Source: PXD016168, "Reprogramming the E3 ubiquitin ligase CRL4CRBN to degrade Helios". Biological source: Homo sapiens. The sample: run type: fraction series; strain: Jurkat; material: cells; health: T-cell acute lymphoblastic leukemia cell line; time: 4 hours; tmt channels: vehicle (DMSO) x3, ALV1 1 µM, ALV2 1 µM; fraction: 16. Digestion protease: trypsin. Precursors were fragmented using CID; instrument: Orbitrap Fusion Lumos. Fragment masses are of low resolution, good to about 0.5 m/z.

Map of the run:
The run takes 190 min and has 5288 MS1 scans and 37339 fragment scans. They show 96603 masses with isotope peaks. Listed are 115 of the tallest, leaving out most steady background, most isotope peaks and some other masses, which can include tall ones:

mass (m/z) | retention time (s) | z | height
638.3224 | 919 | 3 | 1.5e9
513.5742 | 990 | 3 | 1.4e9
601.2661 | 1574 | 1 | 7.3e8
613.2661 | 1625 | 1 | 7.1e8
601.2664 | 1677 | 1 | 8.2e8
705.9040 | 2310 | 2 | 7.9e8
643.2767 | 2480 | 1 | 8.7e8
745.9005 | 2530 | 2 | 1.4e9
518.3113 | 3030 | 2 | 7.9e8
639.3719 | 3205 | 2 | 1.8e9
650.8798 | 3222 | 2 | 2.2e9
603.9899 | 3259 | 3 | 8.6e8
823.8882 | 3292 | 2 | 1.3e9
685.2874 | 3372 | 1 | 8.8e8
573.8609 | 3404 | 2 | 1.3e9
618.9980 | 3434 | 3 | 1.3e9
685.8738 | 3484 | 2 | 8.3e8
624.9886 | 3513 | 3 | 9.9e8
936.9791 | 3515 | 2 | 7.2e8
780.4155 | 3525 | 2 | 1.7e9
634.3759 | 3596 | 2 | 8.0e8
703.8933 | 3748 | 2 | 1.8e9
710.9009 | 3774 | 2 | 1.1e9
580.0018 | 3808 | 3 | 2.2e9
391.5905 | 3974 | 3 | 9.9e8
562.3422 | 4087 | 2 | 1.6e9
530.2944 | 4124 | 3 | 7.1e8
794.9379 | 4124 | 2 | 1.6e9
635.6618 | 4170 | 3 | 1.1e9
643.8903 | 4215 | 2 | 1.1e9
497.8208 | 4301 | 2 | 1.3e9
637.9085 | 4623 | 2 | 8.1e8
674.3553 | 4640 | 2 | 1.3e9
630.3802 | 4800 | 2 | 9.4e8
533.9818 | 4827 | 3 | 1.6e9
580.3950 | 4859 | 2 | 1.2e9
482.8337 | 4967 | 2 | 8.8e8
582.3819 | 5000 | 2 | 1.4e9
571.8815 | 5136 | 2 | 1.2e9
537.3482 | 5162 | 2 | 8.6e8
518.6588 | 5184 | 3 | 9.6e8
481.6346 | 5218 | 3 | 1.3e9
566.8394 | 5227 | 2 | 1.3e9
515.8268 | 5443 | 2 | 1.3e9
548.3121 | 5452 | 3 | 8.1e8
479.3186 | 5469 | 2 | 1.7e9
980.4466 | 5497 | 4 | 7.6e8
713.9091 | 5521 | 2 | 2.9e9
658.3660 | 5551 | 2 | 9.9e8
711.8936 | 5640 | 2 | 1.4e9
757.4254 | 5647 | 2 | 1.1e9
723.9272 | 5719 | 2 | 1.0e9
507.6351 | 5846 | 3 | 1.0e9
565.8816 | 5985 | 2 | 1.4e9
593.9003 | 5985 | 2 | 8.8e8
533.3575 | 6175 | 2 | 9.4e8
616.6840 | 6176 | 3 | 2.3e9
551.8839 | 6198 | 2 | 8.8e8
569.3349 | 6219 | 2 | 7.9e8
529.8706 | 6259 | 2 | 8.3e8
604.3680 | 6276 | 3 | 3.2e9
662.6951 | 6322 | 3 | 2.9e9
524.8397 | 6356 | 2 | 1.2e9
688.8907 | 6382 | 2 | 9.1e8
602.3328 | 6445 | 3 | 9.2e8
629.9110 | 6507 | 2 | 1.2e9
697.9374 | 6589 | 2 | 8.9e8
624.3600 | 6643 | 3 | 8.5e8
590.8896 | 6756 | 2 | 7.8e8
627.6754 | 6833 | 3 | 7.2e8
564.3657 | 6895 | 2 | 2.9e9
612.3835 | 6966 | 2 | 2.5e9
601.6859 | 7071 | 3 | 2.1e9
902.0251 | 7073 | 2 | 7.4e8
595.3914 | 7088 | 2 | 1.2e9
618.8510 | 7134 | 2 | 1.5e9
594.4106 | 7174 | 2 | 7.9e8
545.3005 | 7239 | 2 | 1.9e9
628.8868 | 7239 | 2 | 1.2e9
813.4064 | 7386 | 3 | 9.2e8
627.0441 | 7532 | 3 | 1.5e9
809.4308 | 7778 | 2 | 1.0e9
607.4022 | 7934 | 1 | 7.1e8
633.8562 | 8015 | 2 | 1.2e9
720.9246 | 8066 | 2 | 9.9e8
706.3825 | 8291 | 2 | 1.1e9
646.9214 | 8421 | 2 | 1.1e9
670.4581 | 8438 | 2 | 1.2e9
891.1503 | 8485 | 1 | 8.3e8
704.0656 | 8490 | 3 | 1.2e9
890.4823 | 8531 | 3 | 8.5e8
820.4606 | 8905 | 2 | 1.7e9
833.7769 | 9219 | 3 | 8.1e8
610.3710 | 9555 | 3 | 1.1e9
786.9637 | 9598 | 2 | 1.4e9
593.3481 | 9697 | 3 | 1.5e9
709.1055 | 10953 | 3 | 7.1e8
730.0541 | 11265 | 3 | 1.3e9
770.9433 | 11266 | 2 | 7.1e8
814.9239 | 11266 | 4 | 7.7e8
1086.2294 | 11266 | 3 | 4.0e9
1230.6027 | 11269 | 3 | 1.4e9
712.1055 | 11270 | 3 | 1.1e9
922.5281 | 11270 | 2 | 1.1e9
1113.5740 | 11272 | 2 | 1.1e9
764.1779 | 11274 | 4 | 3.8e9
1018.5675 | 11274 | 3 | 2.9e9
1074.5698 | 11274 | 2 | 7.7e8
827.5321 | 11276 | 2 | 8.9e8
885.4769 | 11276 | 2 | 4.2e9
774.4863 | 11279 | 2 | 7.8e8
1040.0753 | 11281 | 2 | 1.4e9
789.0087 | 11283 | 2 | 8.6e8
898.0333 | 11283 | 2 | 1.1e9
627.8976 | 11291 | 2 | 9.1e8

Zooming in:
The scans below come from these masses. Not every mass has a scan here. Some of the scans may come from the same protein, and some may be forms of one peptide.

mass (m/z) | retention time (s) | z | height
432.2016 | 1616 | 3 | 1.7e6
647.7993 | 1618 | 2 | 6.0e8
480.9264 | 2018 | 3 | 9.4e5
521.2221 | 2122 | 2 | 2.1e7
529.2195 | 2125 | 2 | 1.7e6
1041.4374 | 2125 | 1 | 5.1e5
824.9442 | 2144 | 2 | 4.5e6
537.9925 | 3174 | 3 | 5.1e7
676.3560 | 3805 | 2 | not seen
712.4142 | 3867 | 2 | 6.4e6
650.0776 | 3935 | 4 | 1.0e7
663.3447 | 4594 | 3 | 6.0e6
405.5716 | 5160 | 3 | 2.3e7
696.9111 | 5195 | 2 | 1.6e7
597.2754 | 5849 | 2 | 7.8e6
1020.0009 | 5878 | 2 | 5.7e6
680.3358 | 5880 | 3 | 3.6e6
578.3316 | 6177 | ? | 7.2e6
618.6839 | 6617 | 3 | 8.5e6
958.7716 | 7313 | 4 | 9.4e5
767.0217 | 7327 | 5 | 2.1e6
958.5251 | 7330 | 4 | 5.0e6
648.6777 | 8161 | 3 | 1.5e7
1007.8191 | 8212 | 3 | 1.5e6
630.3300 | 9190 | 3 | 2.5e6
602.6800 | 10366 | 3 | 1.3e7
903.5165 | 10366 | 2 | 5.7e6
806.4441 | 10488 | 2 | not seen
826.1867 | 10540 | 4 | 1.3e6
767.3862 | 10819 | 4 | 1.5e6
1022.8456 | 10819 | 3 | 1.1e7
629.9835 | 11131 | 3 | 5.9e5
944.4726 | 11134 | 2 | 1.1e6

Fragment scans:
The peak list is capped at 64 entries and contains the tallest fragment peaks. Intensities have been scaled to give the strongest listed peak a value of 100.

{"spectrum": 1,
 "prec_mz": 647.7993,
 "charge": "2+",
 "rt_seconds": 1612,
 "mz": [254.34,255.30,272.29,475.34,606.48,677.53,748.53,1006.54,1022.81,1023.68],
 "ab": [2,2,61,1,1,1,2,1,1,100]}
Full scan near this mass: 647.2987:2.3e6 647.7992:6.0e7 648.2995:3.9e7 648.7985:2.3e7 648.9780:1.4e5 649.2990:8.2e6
ID: (tmt)-NMMAAC(cam)DPR [0.99]
From: Tubulin beta chain (TUBB, P07437) (or a close relative)
Marked peaks:
ion	m/z
b7	1023.68
y2	272.29
y2-NH3	255.30
y2-H2O	254.34
b5	748.53
b3	606.48
b4	677.53
b7-NH3	1006.54
b2	475.34

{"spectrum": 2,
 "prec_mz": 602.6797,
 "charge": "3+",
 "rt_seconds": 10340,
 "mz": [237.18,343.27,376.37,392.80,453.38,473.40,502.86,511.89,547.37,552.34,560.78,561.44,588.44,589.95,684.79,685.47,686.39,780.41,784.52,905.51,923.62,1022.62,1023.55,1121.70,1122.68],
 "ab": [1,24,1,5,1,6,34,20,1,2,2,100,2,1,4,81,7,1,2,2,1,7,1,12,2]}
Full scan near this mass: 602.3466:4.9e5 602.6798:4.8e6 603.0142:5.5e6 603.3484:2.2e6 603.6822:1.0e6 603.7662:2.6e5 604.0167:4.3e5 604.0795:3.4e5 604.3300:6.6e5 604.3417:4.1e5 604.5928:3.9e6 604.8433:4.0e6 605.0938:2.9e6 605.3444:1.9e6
ID: (tmt)-IMNTFSVVPS(fo)PK(tmt) [0.85]
From: Tubulin beta chain (TUBB, P07437) (or a close relative)
Marked peaks:
ion	m/z
b8^2	561.44
y4	685.47
b7-H2O^2	502.86
b1 or y4^2	343.27
b7^2	511.89
b8	1121.70
y4 M+1	686.39
b7	1022.62
y2	473.40
y5^2	392.80
y5	784.52
b8 M+1	1122.68
y1	376.37
b7 M+1	1023.55
b6	923.62

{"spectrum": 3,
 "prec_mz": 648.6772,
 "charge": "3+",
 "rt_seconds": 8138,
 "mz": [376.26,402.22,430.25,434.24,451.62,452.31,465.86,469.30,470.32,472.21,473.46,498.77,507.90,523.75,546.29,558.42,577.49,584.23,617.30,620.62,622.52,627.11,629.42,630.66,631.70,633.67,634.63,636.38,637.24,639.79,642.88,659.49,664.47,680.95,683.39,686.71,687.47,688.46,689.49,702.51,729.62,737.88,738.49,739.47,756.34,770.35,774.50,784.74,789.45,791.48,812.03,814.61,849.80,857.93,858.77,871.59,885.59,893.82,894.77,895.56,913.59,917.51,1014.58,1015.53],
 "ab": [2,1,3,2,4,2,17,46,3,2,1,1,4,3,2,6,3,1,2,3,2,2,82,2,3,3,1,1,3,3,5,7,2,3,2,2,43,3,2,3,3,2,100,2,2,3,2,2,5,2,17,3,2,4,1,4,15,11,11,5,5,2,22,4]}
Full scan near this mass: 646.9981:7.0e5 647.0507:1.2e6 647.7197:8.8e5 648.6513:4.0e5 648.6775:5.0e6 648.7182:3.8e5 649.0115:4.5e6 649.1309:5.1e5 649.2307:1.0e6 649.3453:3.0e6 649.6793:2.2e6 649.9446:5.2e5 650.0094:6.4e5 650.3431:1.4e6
ID: (tmt)-SLQESRPFSVDFFR [0.99]
From: U3 small nucleolar RNA-associated protein 6 homolog (UTP6, Q9NYH9)
Marked peaks:
ion	m/z
b11^2	738.49
y10^2	629.42
y3	469.30
b4	687.47
y8	1014.58
b6^2	465.86
b12^2	812.03
b13^2	885.59
b3	558.42
b6-NH3	913.59
y8^2	507.90
y8 M+1	1015.53
b2	430.25
y6	770.35
b4 M+1	688.46
b10^2	680.95
y3 M+1	470.32
y13^2	814.61
b5	774.50
y3-NH3	452.31
y7	917.51

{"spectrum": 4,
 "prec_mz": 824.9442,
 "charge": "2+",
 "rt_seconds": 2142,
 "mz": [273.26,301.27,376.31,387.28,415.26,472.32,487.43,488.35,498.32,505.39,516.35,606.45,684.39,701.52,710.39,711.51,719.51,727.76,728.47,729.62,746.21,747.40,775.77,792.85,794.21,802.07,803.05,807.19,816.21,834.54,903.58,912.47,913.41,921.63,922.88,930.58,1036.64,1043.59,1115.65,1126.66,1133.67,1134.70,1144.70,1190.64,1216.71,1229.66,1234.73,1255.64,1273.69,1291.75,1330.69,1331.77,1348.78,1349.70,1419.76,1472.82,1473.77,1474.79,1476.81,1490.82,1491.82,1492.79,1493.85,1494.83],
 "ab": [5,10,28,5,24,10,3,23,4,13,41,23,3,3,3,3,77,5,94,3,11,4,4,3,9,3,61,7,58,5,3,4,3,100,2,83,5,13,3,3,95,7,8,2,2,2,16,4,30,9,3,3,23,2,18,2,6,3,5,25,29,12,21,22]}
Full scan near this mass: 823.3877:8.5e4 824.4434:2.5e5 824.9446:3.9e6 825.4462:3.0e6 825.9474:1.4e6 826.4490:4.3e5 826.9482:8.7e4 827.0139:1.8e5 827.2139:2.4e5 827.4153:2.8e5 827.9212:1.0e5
ID: (tmt)-ANTPDSDITEK(tmt) [0.99]
From: SWI/SNF-related matrix-associated actin-dependent regulator of chromatin subfamily A containing DEAD/H box 1 (SMARCAD1, Q9H4L7)
Marked peaks:
ion	m/z
y6	921.63
y8	1133.67
b5	728.47
b7	930.58
y4	719.51
precursor-H2O^2	816.21
b3	516.35
b10	1273.69
y1	376.31
b2	415.26
y10	1348.78
a3 or y2-NH3	488.35
y3	606.45
y9	1234.73
b8	1043.59
y2	505.39
b1	301.27
b9	1144.70
y8 M+1	1134.70
y7	1036.64
a1	273.26
a2	387.28
y5	834.54
b10-H2O	1255.64
b7-H2O	912.47
b3-H2O	498.32
b5-H2O	710.39
b9-H2O	1126.66
y4-H2O	701.52
y2-H2O	487.43
y6-H2O	903.58
y8-H2O	1115.65
b5 M+1	729.62
y10-NH3	1331.77
y10-H2O	1330.69
y9-H2O	1216.71
y10 M+1	1349.70

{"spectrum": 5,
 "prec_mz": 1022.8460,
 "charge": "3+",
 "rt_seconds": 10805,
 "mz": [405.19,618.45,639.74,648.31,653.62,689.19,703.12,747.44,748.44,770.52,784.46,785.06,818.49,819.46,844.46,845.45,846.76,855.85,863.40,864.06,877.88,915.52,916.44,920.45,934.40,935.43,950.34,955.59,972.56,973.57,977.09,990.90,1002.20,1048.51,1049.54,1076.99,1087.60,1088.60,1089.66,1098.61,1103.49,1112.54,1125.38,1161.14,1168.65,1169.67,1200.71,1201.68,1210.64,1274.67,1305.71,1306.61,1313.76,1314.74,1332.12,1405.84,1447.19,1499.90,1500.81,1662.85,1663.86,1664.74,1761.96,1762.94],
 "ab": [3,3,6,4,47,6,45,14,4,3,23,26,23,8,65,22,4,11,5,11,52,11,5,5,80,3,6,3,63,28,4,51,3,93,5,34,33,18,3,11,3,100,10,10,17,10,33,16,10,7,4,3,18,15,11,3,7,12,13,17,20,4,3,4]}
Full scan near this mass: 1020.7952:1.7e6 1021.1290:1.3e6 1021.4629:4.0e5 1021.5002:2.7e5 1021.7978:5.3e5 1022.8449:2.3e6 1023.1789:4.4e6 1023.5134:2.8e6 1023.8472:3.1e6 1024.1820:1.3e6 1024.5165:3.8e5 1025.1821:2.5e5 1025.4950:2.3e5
ID: (tmt)-C(cam)EVEAPGPVHVYWLLDGAPVQDTER [0.99]
From: Inactive tyrosine-protein kinase 7 (PTK7, Q13308)
Marked peaks:
ion	m/z
b18^2	1112.54
y18^2 or b16^2	1048.51
b14^2	934.40
y7	844.46
y9 or b7	972.56
b13^2	877.88
b15^2	990.90
b10^2	653.62
b11^2	703.12
y19^2 or b17^2	1076.99
y11	1200.71
y10	1087.60
b5	818.49
b12^2	784.46
y7 M+1	845.45
y14 M+1	1663.86
y12	1313.76
y10 M+1	1088.60
y14	1662.85
b9	1168.65
y11 M+1	1201.68
y12 M+1	1314.74
y6 or b4	747.44
y13 M+1	1500.81
y13	1499.90
y8 or b6	915.52
b22^2	1332.12
b9 M+1	1169.67
y20^2	1125.38
b5 M+1	819.46
y16^2	950.34
b10	1305.71
y15 M+1	1762.94
y5	648.31
y15	1761.96
y3	405.19
b10 M+1	1306.61
b3	618.45

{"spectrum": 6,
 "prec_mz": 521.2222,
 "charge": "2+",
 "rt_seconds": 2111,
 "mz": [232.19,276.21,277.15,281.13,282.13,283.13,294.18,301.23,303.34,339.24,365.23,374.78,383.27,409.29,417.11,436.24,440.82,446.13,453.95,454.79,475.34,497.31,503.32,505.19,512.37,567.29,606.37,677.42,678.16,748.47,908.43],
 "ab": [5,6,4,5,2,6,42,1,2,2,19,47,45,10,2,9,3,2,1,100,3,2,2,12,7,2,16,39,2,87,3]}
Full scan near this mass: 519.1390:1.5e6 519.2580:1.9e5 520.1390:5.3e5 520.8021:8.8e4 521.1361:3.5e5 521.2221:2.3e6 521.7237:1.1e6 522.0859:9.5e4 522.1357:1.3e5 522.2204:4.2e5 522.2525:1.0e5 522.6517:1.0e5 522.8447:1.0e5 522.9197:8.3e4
Relative to scan 1, this peptide measures about 253.15 Da lighter. The peaks in common include that scan's b2, b3, b4 and b5.
ID: (tmt)-NMMAAC(cam)D [0.99]
From: Tubulin beta chain (TUBB, P07437) (or a close relative)
Marked peaks:
ion	m/z
b5	748.47
y2	294.18
b4	677.42
y3	365.23
b3	606.37
y4	436.24
precursor-H2O^2	512.37
y2-H2O	276.21
b6	908.43
b2	475.34
y5	567.29

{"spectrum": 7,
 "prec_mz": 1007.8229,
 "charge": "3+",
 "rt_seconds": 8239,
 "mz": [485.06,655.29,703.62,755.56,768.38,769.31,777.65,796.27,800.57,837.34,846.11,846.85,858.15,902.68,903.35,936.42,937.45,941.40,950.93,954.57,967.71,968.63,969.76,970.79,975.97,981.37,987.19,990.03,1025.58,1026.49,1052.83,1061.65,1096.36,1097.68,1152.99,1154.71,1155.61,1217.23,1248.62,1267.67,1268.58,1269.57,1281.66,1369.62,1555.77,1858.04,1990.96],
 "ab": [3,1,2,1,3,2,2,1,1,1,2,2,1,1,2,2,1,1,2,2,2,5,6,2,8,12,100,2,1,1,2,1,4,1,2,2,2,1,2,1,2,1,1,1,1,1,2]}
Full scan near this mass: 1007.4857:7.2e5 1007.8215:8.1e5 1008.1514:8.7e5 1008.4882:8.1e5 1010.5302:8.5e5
ID: no reliable match

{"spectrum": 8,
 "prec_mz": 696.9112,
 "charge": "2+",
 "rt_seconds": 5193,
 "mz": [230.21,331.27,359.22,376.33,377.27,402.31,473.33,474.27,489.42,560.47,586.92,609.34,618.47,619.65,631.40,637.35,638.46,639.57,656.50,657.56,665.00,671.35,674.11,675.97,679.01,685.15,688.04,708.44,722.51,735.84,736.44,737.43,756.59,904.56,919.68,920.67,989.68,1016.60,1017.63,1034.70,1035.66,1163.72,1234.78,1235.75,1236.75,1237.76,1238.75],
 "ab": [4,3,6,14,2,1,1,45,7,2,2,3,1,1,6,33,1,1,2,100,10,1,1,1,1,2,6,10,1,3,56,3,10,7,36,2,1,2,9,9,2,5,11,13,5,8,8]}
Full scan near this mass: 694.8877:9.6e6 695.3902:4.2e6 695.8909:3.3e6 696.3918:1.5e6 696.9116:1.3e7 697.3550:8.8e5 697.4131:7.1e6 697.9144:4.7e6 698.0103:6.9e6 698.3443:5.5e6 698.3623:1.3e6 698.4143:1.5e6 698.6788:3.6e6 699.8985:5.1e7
ID: (tmt)-EDYVPALK(tmt) [0.99]
From: Superkiller complex protein 3 (SKIC3, Q6PGP7)
Marked peaks:
ion	m/z
y4	657.56
b4	736.44
b2	474.27
y6	919.68
b3	637.35
y1	376.33
y5	756.59
a4	708.44
y7	1034.70
b7	1017.63
y2	489.42
b6	904.56
precursor-H2O^2	688.04
a1	331.27
a3	609.34
b4 M+1	737.43
y3	560.47
y6 M+1	920.67
y7 M+1	1035.66
y1 M+1	377.27
b3 M+1	638.46

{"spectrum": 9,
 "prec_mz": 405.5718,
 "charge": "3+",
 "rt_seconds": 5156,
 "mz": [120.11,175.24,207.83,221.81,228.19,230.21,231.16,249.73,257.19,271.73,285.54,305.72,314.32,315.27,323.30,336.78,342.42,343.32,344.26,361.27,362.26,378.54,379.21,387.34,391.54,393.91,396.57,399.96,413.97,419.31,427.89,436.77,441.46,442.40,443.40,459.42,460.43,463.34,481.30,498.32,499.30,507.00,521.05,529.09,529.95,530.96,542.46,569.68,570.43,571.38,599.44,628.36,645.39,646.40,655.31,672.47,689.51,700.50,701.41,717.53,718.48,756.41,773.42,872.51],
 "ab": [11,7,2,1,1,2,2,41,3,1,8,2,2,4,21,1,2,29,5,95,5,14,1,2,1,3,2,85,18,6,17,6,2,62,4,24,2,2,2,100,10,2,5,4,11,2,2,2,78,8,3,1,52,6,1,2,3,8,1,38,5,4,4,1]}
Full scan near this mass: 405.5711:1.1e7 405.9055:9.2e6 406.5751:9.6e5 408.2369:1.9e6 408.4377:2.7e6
ID: (tmt)-IVQFHWR [0.99]
From: FMR1-interacting protein NUFIP1 (NUFIP1, Q9UHK0)
Marked peaks:
ion	m/z
y3	498.32
y2	361.27
precursor-H2O^3	399.96
b3	570.43
b2	442.40
y4	645.39
y3^2	249.73
b4	717.53
b1	343.32
y4^2	323.30
b5^2	427.89
Imm-F	120.11
y3 M+1	499.30
b3 M+1	571.38
b4-NH3	700.50
y1	175.24
y4 M+1	646.40
y6^2	436.77
y2 M+1	362.26
b6^2	521.05
b4 M+1	718.48
b2 M+1	443.40
y5	773.42
y5-NH3	756.41
a1	315.27
a3	542.46
y6	872.51
b4-NH3 M+1	701.41

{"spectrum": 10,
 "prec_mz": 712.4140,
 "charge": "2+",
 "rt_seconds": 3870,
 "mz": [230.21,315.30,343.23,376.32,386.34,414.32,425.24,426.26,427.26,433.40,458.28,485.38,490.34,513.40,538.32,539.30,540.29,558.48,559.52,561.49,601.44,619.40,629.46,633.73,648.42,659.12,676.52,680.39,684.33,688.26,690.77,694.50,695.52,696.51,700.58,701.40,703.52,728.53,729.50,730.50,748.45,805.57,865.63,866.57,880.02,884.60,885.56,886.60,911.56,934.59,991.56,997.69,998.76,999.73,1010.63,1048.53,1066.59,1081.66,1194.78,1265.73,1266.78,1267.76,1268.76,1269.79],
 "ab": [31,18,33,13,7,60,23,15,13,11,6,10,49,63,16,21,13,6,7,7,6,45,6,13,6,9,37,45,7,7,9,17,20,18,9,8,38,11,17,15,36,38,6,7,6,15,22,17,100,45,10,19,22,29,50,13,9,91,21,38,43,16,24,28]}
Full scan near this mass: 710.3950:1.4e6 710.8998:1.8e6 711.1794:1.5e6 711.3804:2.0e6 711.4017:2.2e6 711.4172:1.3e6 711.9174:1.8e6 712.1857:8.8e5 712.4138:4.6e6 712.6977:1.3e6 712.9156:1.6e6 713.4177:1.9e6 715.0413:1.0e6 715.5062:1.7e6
ID: (tmt)-IAVYEEGGK(tmt) [0.99]
From: 1-phosphatidylinositol 4,5-bisphosphate phosphodiesterase beta-1 (PLCB1, Q9NQ66)
Marked peaks:
ion	m/z
y6	911.56
y8	1081.66
b3	513.40
b2	414.32
y7	1010.63
y3	490.34
y4	619.40
b6	934.59
b5	805.57
precursor-H2O^2	703.52
b4	676.52
y5	748.45
b1	343.23
a1	315.30
y1	376.32
b8	1048.53
y2	433.40
a3	485.38
b7	991.56
a2	386.34
y4-H2O	601.44
a4	648.42

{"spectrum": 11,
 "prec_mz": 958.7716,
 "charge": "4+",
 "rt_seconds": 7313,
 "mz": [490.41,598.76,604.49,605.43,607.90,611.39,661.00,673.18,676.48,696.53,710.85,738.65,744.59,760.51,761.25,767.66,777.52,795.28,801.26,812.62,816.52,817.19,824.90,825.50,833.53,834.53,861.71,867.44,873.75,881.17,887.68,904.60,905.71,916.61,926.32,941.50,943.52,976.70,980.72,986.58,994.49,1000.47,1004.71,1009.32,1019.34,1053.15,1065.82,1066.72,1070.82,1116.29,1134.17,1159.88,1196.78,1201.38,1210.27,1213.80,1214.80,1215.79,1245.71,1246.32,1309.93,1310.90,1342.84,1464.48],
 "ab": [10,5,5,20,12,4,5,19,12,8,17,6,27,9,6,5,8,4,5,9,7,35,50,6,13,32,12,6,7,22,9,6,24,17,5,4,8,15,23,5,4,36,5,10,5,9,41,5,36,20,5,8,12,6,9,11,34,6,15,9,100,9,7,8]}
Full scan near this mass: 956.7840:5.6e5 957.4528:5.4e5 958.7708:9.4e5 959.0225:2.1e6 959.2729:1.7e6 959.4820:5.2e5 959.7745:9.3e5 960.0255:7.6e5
ID: (tmt)-APPSSSVTGAHVAQIQAQGITSTAQPLVAGTAN(deam)GGK(tmt) [0.95]
From: Chromodomain-helicase-DNA-binding protein 8 (CHD8, Q9HCK8)
Marked peaks:
ion	m/z
b25^2	1309.93
b20^2	1065.82
b15^2	817.19
y11	1214.80
y7	834.53
y8	905.71
b18^2	980.72
b16^2	881.17
b21^2	1116.29
y4	605.43
b17^2	916.61
b24^2	1245.71
y11-H2O	1196.78
y11^2	607.90
y5	676.48
y3	490.41
b19^2	1009.32
y6-NH3 or b14^2	760.51
b23^2	1210.27
b28^2	1464.48
b22^2	1159.88
b13^2	696.53
y6	777.52
y12	1342.84
y7-H2O	816.52
b23-H2O^2	1201.38
y11 M+1	1215.79
b12^2	661.00
y9	1004.71
y9-H2O	986.58
b11^2	611.39

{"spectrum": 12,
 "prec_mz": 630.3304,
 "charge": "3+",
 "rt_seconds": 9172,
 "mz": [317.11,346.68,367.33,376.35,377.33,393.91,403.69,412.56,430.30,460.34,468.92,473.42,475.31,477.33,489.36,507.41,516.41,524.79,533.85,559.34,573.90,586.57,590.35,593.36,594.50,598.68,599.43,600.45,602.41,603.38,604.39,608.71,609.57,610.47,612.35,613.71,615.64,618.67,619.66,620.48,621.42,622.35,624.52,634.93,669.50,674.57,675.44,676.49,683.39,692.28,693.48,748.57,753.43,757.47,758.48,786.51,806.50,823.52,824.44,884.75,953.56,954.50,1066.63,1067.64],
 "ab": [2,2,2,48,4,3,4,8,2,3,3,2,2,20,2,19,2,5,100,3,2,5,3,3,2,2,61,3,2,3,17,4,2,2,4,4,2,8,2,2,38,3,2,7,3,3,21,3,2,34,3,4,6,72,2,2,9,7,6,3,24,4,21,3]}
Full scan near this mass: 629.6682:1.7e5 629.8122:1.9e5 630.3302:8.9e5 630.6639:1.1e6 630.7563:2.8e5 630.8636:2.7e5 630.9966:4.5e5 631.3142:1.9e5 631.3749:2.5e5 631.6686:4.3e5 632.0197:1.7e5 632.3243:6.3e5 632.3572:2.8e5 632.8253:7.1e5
ID: (tmt)-SLYC(cam)AELMANMK(tmt) [0.99]
From: Nucleolar transcription factor 1 (UBTF, P17480)
Marked peaks:
ion	m/z
b11^2	757.47
b8^2	599.43
y1	376.35
y3	621.42
b10^2 or y4	692.28
b6	953.56
y4-NH3	675.44
b7	1066.63
b6^2	477.33
y2	507.41
y3-NH3	604.39
b5-H2O or y5-NH3	806.50
y5	823.52
b9^2	634.93
b4	753.43
b6 M+1	954.50
y1 M+1	377.33
y3-H2O	603.38
b7 M+1	1067.64
b3	593.36
y4-NH3 M+1	676.49
y3 M+1	622.35
y2-H2O	489.36

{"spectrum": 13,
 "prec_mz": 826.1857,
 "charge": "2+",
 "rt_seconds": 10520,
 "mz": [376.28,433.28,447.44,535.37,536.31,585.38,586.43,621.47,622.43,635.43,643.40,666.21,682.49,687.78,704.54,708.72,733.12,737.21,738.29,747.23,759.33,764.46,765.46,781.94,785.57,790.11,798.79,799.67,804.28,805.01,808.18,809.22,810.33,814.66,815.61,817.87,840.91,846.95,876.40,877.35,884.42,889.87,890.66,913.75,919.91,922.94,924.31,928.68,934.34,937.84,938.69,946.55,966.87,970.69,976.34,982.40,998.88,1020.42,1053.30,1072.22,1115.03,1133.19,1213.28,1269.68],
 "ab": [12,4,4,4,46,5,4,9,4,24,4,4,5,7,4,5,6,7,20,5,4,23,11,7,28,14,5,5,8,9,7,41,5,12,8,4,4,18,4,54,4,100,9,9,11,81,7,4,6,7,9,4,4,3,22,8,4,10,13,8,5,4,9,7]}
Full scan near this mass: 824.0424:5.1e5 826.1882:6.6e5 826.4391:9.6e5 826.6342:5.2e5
ID: no reliable match

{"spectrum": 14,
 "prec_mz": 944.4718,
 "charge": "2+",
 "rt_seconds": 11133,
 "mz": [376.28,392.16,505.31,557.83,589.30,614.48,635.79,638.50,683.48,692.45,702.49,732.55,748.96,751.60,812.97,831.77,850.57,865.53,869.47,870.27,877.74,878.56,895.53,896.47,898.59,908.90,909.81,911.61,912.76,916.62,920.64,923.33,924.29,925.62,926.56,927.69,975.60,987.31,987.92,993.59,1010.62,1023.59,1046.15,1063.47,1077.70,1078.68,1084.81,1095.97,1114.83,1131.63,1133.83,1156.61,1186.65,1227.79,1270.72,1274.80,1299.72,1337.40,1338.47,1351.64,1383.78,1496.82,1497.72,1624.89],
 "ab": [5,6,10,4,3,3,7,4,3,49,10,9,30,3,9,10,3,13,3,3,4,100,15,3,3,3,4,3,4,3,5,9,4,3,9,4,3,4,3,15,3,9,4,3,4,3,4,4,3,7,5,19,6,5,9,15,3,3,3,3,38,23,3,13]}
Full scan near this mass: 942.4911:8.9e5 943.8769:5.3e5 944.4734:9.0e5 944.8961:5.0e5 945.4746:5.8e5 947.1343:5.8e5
ID: (tmt)-ETELYQYNILQMN [0.99]
From: Superkiller complex protein 3 (SKIC3, Q6PGP7)
Marked peaks:
ion	m/z
b9	1383.78
b10	1496.82
b7	1156.61
b6	993.59
y7	895.53
b5	865.53
b11	1624.89
y4	505.31
b4	702.49
y6	732.55
b8	1270.72
y8	1023.59
y9	1186.65
y3	392.16
y10	1299.72
b6-H2O	975.60
b10 M+1	1497.72
b3	589.30
y7 M+1	896.47

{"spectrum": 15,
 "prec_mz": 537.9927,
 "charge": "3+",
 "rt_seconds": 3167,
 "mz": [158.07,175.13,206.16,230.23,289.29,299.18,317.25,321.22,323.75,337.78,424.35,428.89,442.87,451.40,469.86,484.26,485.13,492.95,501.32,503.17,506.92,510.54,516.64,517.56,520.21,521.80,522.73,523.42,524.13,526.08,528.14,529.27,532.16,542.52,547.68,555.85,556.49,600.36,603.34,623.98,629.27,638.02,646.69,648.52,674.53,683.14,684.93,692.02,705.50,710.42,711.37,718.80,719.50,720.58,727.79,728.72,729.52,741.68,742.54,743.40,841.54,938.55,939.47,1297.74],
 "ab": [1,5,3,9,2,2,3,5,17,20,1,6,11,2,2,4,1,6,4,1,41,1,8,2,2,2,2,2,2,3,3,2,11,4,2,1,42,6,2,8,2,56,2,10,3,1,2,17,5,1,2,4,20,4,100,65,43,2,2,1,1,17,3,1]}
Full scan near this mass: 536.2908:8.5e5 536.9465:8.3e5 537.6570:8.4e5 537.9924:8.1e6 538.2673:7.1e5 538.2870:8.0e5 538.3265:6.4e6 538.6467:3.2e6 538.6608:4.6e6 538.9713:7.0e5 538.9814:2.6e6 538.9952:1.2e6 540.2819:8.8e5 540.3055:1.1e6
ID: (tmt)-SK(tmt)PLQVYYR [0.99]
From: T-cell surface glycoprotein CD3 gamma chain (CD3G, P09693)
Marked peaks:
ion	m/z
b7^2	638.02
b6^2	556.49
b5^2	506.92
b8^2	719.50
b2^2	337.78
y7	938.55
precursor-H2O^3	532.16
b4^2	442.87
y8^2	648.52
y4	600.36
y1	175.13
y2-NH3	321.22
y3	501.32
y3-NH3	484.26
b1	317.25
y7 M+1	939.47
b2	674.53
y6	841.54
y3-NH3 M+1	485.13

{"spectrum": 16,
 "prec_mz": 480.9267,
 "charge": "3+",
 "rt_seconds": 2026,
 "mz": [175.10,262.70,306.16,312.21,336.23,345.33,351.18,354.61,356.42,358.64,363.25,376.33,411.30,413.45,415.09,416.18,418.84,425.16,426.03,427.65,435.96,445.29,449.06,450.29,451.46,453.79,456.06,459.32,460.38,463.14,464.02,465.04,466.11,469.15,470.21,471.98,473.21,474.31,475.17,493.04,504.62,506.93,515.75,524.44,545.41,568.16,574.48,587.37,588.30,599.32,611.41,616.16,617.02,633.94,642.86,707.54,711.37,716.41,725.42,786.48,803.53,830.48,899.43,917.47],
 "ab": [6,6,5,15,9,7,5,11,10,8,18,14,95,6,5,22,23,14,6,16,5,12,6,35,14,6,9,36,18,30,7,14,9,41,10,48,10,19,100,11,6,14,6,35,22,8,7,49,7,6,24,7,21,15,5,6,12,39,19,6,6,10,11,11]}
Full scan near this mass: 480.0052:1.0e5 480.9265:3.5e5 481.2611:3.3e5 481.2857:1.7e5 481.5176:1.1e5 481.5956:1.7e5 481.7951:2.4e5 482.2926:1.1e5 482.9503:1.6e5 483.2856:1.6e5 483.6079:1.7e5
ID: (tmt)-DEIENSIVHR [0.99]
From: U3 small nucleolar RNA-associated protein 6 homolog (UTP6, Q9NYH9)
Marked peaks:
ion	m/z
precursor-H2O^3	475.17
y3	411.30
b3	587.37
b4	716.41
b6^2	459.32
b6-H2O^2	450.29
y4	524.44
y5	611.41
y7-H2O^2	418.84
y6	725.42
b2	474.31
y6^2	363.25
y7^2	427.65
y2	312.21
b9^2	633.94
b7-H2O^2	506.93
b6-H2O	899.43
b6	917.47
b5	830.48
b3 M+1	588.30
b1	345.33
y4^2	262.70
b7^2	515.75
y1	175.10
y6-H2O	707.54
y5^2	306.16

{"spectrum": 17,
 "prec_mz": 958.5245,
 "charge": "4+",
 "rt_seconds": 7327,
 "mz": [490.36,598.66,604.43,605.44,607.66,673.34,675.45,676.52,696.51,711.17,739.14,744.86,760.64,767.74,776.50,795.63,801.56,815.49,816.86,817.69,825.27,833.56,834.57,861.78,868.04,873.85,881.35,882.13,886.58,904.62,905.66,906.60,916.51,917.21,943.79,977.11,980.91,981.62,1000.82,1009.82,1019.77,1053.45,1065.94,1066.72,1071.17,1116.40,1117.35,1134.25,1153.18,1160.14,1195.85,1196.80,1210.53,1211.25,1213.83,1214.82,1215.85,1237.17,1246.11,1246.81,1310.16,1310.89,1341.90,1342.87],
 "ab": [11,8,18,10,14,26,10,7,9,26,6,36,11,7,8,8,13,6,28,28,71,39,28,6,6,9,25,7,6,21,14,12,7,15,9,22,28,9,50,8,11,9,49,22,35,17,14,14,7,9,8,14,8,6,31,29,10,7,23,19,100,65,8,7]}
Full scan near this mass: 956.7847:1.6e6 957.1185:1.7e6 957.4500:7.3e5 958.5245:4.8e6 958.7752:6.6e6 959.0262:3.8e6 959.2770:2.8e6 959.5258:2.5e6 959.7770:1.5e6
Relative to scan 11, the neutral mass is about 0.99 Da lighter. Shared peaks include that scan's b13^2, b16^2, b18^2, b20^2, b21^2, b25^2, y3 and y11^2.
ID: (tmt)-APPSSSVTGAHVAQIQAQGITSTAQPLVAGTANGGK(tmt) [0.90]
From: Chromodomain-helicase-DNA-binding protein 8 (CHD8, Q9HCK8)
Marked peaks:
ion	m/z
b25^2	1310.16
y19^2	1000.82
b20^2	1065.94
y7	833.56
y11	1213.83
y11 M+1	1214.82
b18^2	980.91
b16^2	881.35
y8	904.62
y4	604.43
b21^2	1116.40
y11-NH3	1196.80
y11^2	607.66
y8 M+1	905.66
b14^2	760.64
y3	490.36
y5	675.45
b13^2	696.51
y6	776.50
y12	1341.90
y11-H2O	1195.85
y12 M+1	1342.87
y7-H2O	815.49
y8-H2O	886.58

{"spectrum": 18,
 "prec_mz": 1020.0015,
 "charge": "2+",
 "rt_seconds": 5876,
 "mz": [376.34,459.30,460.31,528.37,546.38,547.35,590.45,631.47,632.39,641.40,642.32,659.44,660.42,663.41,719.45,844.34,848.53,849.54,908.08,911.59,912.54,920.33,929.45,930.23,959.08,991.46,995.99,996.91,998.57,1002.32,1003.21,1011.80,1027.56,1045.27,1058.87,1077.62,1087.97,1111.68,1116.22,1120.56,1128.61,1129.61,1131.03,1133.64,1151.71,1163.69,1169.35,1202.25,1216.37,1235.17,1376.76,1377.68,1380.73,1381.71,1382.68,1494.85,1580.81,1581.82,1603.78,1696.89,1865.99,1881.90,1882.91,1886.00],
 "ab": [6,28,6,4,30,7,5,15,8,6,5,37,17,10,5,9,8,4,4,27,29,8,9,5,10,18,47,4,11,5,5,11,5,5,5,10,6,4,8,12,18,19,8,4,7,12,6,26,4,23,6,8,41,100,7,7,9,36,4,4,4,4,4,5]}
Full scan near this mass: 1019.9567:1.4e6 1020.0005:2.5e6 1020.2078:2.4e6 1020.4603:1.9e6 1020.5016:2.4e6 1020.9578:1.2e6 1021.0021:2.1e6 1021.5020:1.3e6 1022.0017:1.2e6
ID: (tmt)-NDSIPQEDFTPEVYR [0.99]
From: 1-phosphatidylinositol 4,5-bisphosphate phosphodiesterase beta-1 (PLCB1, Q9NQ66)
Marked peaks:
ion	m/z
y11	1380.73
b4	659.44
b3	546.38
b2	459.30
y7	911.59
b8	1128.61
b4 M+1	660.42
a4	631.47
y5	663.41
y13	1580.81
y14^2	848.53
b3 M+1	547.35
b2 M+1	460.31
b10	1376.76
b4-H2O	641.40
b3-H2O	528.37
b8-NH3	1111.68

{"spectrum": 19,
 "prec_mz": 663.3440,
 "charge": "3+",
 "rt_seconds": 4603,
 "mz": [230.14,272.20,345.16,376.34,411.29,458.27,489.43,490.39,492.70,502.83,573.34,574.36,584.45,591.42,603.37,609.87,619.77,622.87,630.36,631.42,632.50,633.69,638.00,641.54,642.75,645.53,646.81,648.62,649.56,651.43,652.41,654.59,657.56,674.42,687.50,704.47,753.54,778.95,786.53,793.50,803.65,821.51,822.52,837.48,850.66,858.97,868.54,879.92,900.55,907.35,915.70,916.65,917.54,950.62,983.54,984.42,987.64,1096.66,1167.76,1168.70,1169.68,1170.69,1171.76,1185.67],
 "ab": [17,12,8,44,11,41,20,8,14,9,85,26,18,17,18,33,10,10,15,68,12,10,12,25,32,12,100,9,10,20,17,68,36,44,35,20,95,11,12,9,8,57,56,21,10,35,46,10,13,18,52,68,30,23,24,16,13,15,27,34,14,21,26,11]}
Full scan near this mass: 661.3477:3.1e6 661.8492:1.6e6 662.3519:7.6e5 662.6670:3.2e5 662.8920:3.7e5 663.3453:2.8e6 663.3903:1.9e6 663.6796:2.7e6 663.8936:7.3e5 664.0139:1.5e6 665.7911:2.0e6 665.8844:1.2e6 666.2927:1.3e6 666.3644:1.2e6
ID: (tmt)-DSGNAFYSNVLYRPR [0.99]
From: Isoform 2 of Transmembrane and immunoglobulin domain-containing protein 2 (TMIGD2, Q96BF3-2)
Marked peaks:
ion	m/z
y4-H2O	573.34
b6	821.51
b5	674.42
precursor-H2O^3	657.56
b13^2	858.97
b10^2	642.75
y9	1167.76
y4-H2O M+1	574.36
y5	704.47
b3	489.43
b4	603.37
y9^2 or b9-H2O^2	584.45
y4	591.42
b7^2	492.70
y2	272.20
y6-NH3	786.53
b9	1185.67
y13^2	778.95
y3-NH3 or b6^2	411.29
y8^2	502.83
a6	793.50
b1	345.16
b3 M+1	490.39
y6	803.65

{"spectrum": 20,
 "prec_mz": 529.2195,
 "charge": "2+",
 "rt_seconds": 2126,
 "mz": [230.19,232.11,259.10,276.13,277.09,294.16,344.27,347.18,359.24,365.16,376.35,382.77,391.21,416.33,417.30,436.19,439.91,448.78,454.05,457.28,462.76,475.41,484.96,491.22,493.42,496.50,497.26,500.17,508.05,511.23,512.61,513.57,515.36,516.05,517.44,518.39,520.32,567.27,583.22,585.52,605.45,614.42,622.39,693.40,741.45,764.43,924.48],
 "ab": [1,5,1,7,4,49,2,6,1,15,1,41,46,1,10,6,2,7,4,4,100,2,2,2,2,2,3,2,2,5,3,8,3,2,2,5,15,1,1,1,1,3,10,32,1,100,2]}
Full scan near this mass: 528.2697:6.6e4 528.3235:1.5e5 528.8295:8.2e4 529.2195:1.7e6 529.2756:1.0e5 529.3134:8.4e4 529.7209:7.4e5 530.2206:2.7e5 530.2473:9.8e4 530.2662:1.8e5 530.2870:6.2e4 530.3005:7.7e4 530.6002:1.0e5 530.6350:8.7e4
Relative to scan 6, this peptide measures about 15.99 Da heavier. The peaks in common include scan 6's y2, y3 and y4. Shifted by that mass: scan 6's b3 to 622.39, b4 to 693.40, b5 to 764.43, b6 to 924.48.
ID: (tmt)-NM(ox)MAAC(cam)D [0.55] or (tmt)-NMM(ox)AAC(cam)D [0.45]
From: Tubulin beta chain (TUBB, P07437) (or a close relative)
Marked peaks (top candidate):
ion	m/z
b5	764.43
y2	294.16
b4	693.40
precursor-H2O^2	520.32
y3	365.16
b3	622.39
y2-H2O	276.13
y3-H2O	347.18
y4	436.19
b6	924.48

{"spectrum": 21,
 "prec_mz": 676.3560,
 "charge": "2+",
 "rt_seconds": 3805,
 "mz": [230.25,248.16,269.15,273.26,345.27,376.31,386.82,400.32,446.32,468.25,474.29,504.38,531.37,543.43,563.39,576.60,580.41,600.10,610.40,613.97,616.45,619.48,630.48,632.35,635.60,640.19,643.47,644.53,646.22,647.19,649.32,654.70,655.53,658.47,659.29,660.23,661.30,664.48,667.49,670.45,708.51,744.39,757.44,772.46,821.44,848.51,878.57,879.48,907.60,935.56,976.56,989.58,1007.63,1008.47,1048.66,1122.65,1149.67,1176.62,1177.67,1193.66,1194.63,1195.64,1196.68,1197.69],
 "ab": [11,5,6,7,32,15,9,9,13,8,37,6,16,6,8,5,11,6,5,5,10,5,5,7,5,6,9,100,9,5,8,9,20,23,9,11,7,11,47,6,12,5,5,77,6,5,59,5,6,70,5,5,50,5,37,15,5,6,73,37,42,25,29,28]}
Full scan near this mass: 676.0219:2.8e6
ID: (tmt)-DEGLQYLER [0.99]
From: Leucine-rich repeat-containing protein 28 (LRRC28, Q86X40)
Marked peaks:
ion	m/z
b4	644.53
b5	772.46
b8	1177.67
b6	935.56
y7	878.57
y8	1007.63
precursor-H2O^2	667.49
b7	1048.66
b2	474.29
b1	345.27
b3	531.37
a2	446.32
y5	708.51
y4	580.41
a4	616.45
y3-NH3	400.32
y4-NH3	563.39
a6	907.60
y6	821.44
y8^2	504.38
y8 M+1	1008.47
y8-H2O	989.58
a8	1149.67
y7 M+1	879.48

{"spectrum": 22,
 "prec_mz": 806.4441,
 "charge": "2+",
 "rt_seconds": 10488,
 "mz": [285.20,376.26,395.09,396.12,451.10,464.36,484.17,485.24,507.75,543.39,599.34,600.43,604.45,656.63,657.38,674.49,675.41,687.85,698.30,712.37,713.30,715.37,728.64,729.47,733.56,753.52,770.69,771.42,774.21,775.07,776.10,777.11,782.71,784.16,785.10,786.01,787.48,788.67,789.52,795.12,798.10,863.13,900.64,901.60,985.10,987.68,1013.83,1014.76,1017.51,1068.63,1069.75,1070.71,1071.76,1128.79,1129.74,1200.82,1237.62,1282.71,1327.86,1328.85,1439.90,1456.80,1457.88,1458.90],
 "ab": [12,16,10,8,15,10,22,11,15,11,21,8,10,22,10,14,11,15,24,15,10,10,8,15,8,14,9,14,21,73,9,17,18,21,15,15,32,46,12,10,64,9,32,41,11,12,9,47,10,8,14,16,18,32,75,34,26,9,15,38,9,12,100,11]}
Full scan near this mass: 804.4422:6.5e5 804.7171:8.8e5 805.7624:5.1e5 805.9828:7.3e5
ID: (tmt)-TLTELILDAQEH [0.99]
From: Nucleolar transcription factor 1 (UBTF, P17480)
Marked peaks:
ion	m/z
b6	900.64
b5	787.48
b8	1128.79
y4	484.17
b4-H2O	656.63
y5	599.34
y6	712.37
b10	1327.86
b4	674.49
y2	285.20
b11	1456.80
b7	1013.83
b11-NH3	1439.90
y5 M+1	600.43

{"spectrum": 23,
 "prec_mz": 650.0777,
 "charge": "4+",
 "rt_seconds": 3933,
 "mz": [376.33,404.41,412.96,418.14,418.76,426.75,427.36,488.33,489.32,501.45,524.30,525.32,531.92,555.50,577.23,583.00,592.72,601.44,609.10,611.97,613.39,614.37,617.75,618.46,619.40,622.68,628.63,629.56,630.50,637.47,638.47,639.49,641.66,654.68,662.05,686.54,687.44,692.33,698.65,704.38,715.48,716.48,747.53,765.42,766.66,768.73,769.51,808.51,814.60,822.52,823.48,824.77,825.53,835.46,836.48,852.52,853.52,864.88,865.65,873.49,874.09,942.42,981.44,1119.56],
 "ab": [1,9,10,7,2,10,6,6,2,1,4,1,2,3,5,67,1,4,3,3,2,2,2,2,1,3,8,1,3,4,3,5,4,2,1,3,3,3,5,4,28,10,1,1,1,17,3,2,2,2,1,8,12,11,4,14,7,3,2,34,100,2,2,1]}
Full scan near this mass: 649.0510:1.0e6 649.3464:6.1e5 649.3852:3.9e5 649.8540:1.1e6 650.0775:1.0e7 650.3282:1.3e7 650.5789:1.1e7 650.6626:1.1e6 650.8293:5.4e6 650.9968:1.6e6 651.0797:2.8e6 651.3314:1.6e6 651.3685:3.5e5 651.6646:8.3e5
ID: (tmt)-EELNHPLGRPENC(cam)GQIYWR [0.99]
From: U3 small nucleolar RNA-associated protein 6 homolog (UTP6, Q9NYH9)
Marked peaks:
ion	m/z
y14^3	583.00
y14^2	873.49
b4	715.48
y12^2	768.73
b5	852.52
b5-NH3	835.46
b5^2	426.75
b4 M+1	716.48
b5 M+1	853.52
b2	488.33
b5-NH3 M+1	836.48
y4	637.47
y3	524.30
b3	601.44
b2 M+1	489.32
y3 M+1	525.32

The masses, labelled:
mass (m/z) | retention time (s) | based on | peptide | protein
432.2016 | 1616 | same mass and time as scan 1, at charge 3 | (tmt)-NMMAAC(cam)DPR | TUBB (or a close relative)
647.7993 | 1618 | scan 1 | (tmt)-NMMAAC(cam)DPR | TUBB (or a close relative)
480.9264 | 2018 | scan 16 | (tmt)-DEIENSIVHR | UTP6
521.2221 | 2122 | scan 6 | (tmt)-NMMAAC(cam)D | TUBB (or a close relative)
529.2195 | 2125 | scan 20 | (tmt)-NM(ox)MAAC(cam)D (site uncertain) | TUBB (or a close relative)
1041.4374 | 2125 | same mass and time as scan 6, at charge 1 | (tmt)-NMMAAC(cam)D | TUBB (or a close relative)
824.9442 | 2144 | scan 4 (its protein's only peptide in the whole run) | (tmt)-ANTPDSDITEK(tmt) | SMARCAD1 (rests on one peptide)
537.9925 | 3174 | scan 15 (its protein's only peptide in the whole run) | (tmt)-SK(tmt)PLQVYYR | CD3G (rests on one peptide)
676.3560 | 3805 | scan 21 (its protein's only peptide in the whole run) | (tmt)-DEGLQYLER | LRRC28 (rests on one peptide)
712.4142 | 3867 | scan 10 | (tmt)-IAVYEEGGK(tmt) | PLCB1
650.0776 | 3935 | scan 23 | (tmt)-EELNHPLGRPENC(cam)GQIYWR | UTP6
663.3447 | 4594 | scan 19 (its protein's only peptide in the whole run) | (tmt)-DSGNAFYSNVLYRPR | TMIGD2 (rests on one peptide)
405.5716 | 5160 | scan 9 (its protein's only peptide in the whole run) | (tmt)-IVQFHWR | NUFIP1 (rests on one peptide)
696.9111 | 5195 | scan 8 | (tmt)-EDYVPALK(tmt) | SKIC3
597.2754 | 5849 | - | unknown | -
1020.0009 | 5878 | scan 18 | (tmt)-NDSIPQEDFTPEVYR | PLCB1
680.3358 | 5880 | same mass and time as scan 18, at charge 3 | (tmt)-NDSIPQEDFTPEVYR | PLCB1
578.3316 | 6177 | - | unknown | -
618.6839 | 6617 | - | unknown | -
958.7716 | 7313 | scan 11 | (tmt)-APPSSSVTGAHVAQIQAQGITSTAQPLVAGTAN(deam)GGK(tmt) | CHD8
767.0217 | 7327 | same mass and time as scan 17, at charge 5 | (tmt)-APPSSSVTGAHVAQIQAQGITSTAQPLVAGTANGGK(tmt) | CHD8
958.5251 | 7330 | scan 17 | (tmt)-APPSSSVTGAHVAQIQAQGITSTAQPLVAGTANGGK(tmt) | CHD8
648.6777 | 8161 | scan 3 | (tmt)-SLQESRPFSVDFFR | UTP6
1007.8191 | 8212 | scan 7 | unknown | -
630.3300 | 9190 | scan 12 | (tmt)-SLYC(cam)AELMANMK(tmt) | UBTF
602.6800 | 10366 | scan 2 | (tmt)-IMNTFSVVPS(fo)PK(tmt) | TUBB (or a close relative)
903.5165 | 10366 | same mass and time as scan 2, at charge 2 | (tmt)-IMNTFSVVPS(fo)PK(tmt) | TUBB (or a close relative)
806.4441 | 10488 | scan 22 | (tmt)-TLTELILDAQEH | UBTF
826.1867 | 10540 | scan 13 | unknown | -
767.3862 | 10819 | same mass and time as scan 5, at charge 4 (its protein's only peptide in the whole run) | (tmt)-C(cam)EVEAPGPVHVYWLLDGAPVQDTER | PTK7 (rests on one peptide)
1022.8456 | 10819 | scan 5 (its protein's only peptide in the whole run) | (tmt)-C(cam)EVEAPGPVHVYWLLDGAPVQDTER | PTK7 (rests on one peptide)
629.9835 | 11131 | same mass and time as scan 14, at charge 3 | (tmt)-ETELYQYNILQMN | SKIC3
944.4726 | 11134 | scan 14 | (tmt)-ETELYQYNILQMN | SKIC3

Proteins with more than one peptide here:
- Scans 1, 2, 6 and 20: 3 peptides of Tubulin beta chain (TUBB, P07437). These scans cover residues 163-174 and 298-306 of its 444 residues. Each could also come from a close relative.
- Scans 3, 16 and 23: 3 peptides of U3 small nucleolar RNA-associated protein 6 homolog (UTP6, Q9NYH9). These scans cover residues 82-91, 499-512 and 554-572 of its 597 residues.
- Scans 8 and 14: 2 peptides of Superkiller complex protein 3 (SKIC3, Q6PGP7). These scans cover residues 663-670 and 948-960 of its 1564 residues.
- Scans 10 and 18: 2 peptides of 1-phosphatidylinositol 4,5-bisphosphate phosphodiesterase beta-1 (PLCB1, Q9NQ66). These scans cover residues 199-213 and 747-755 of its 1216 residues.
- Scans 12 and 22: 2 peptides of Nucleolar transcription factor 1 (UBTF, P17480). These scans cover residues 84-95 and 306-317 of its 764 residues.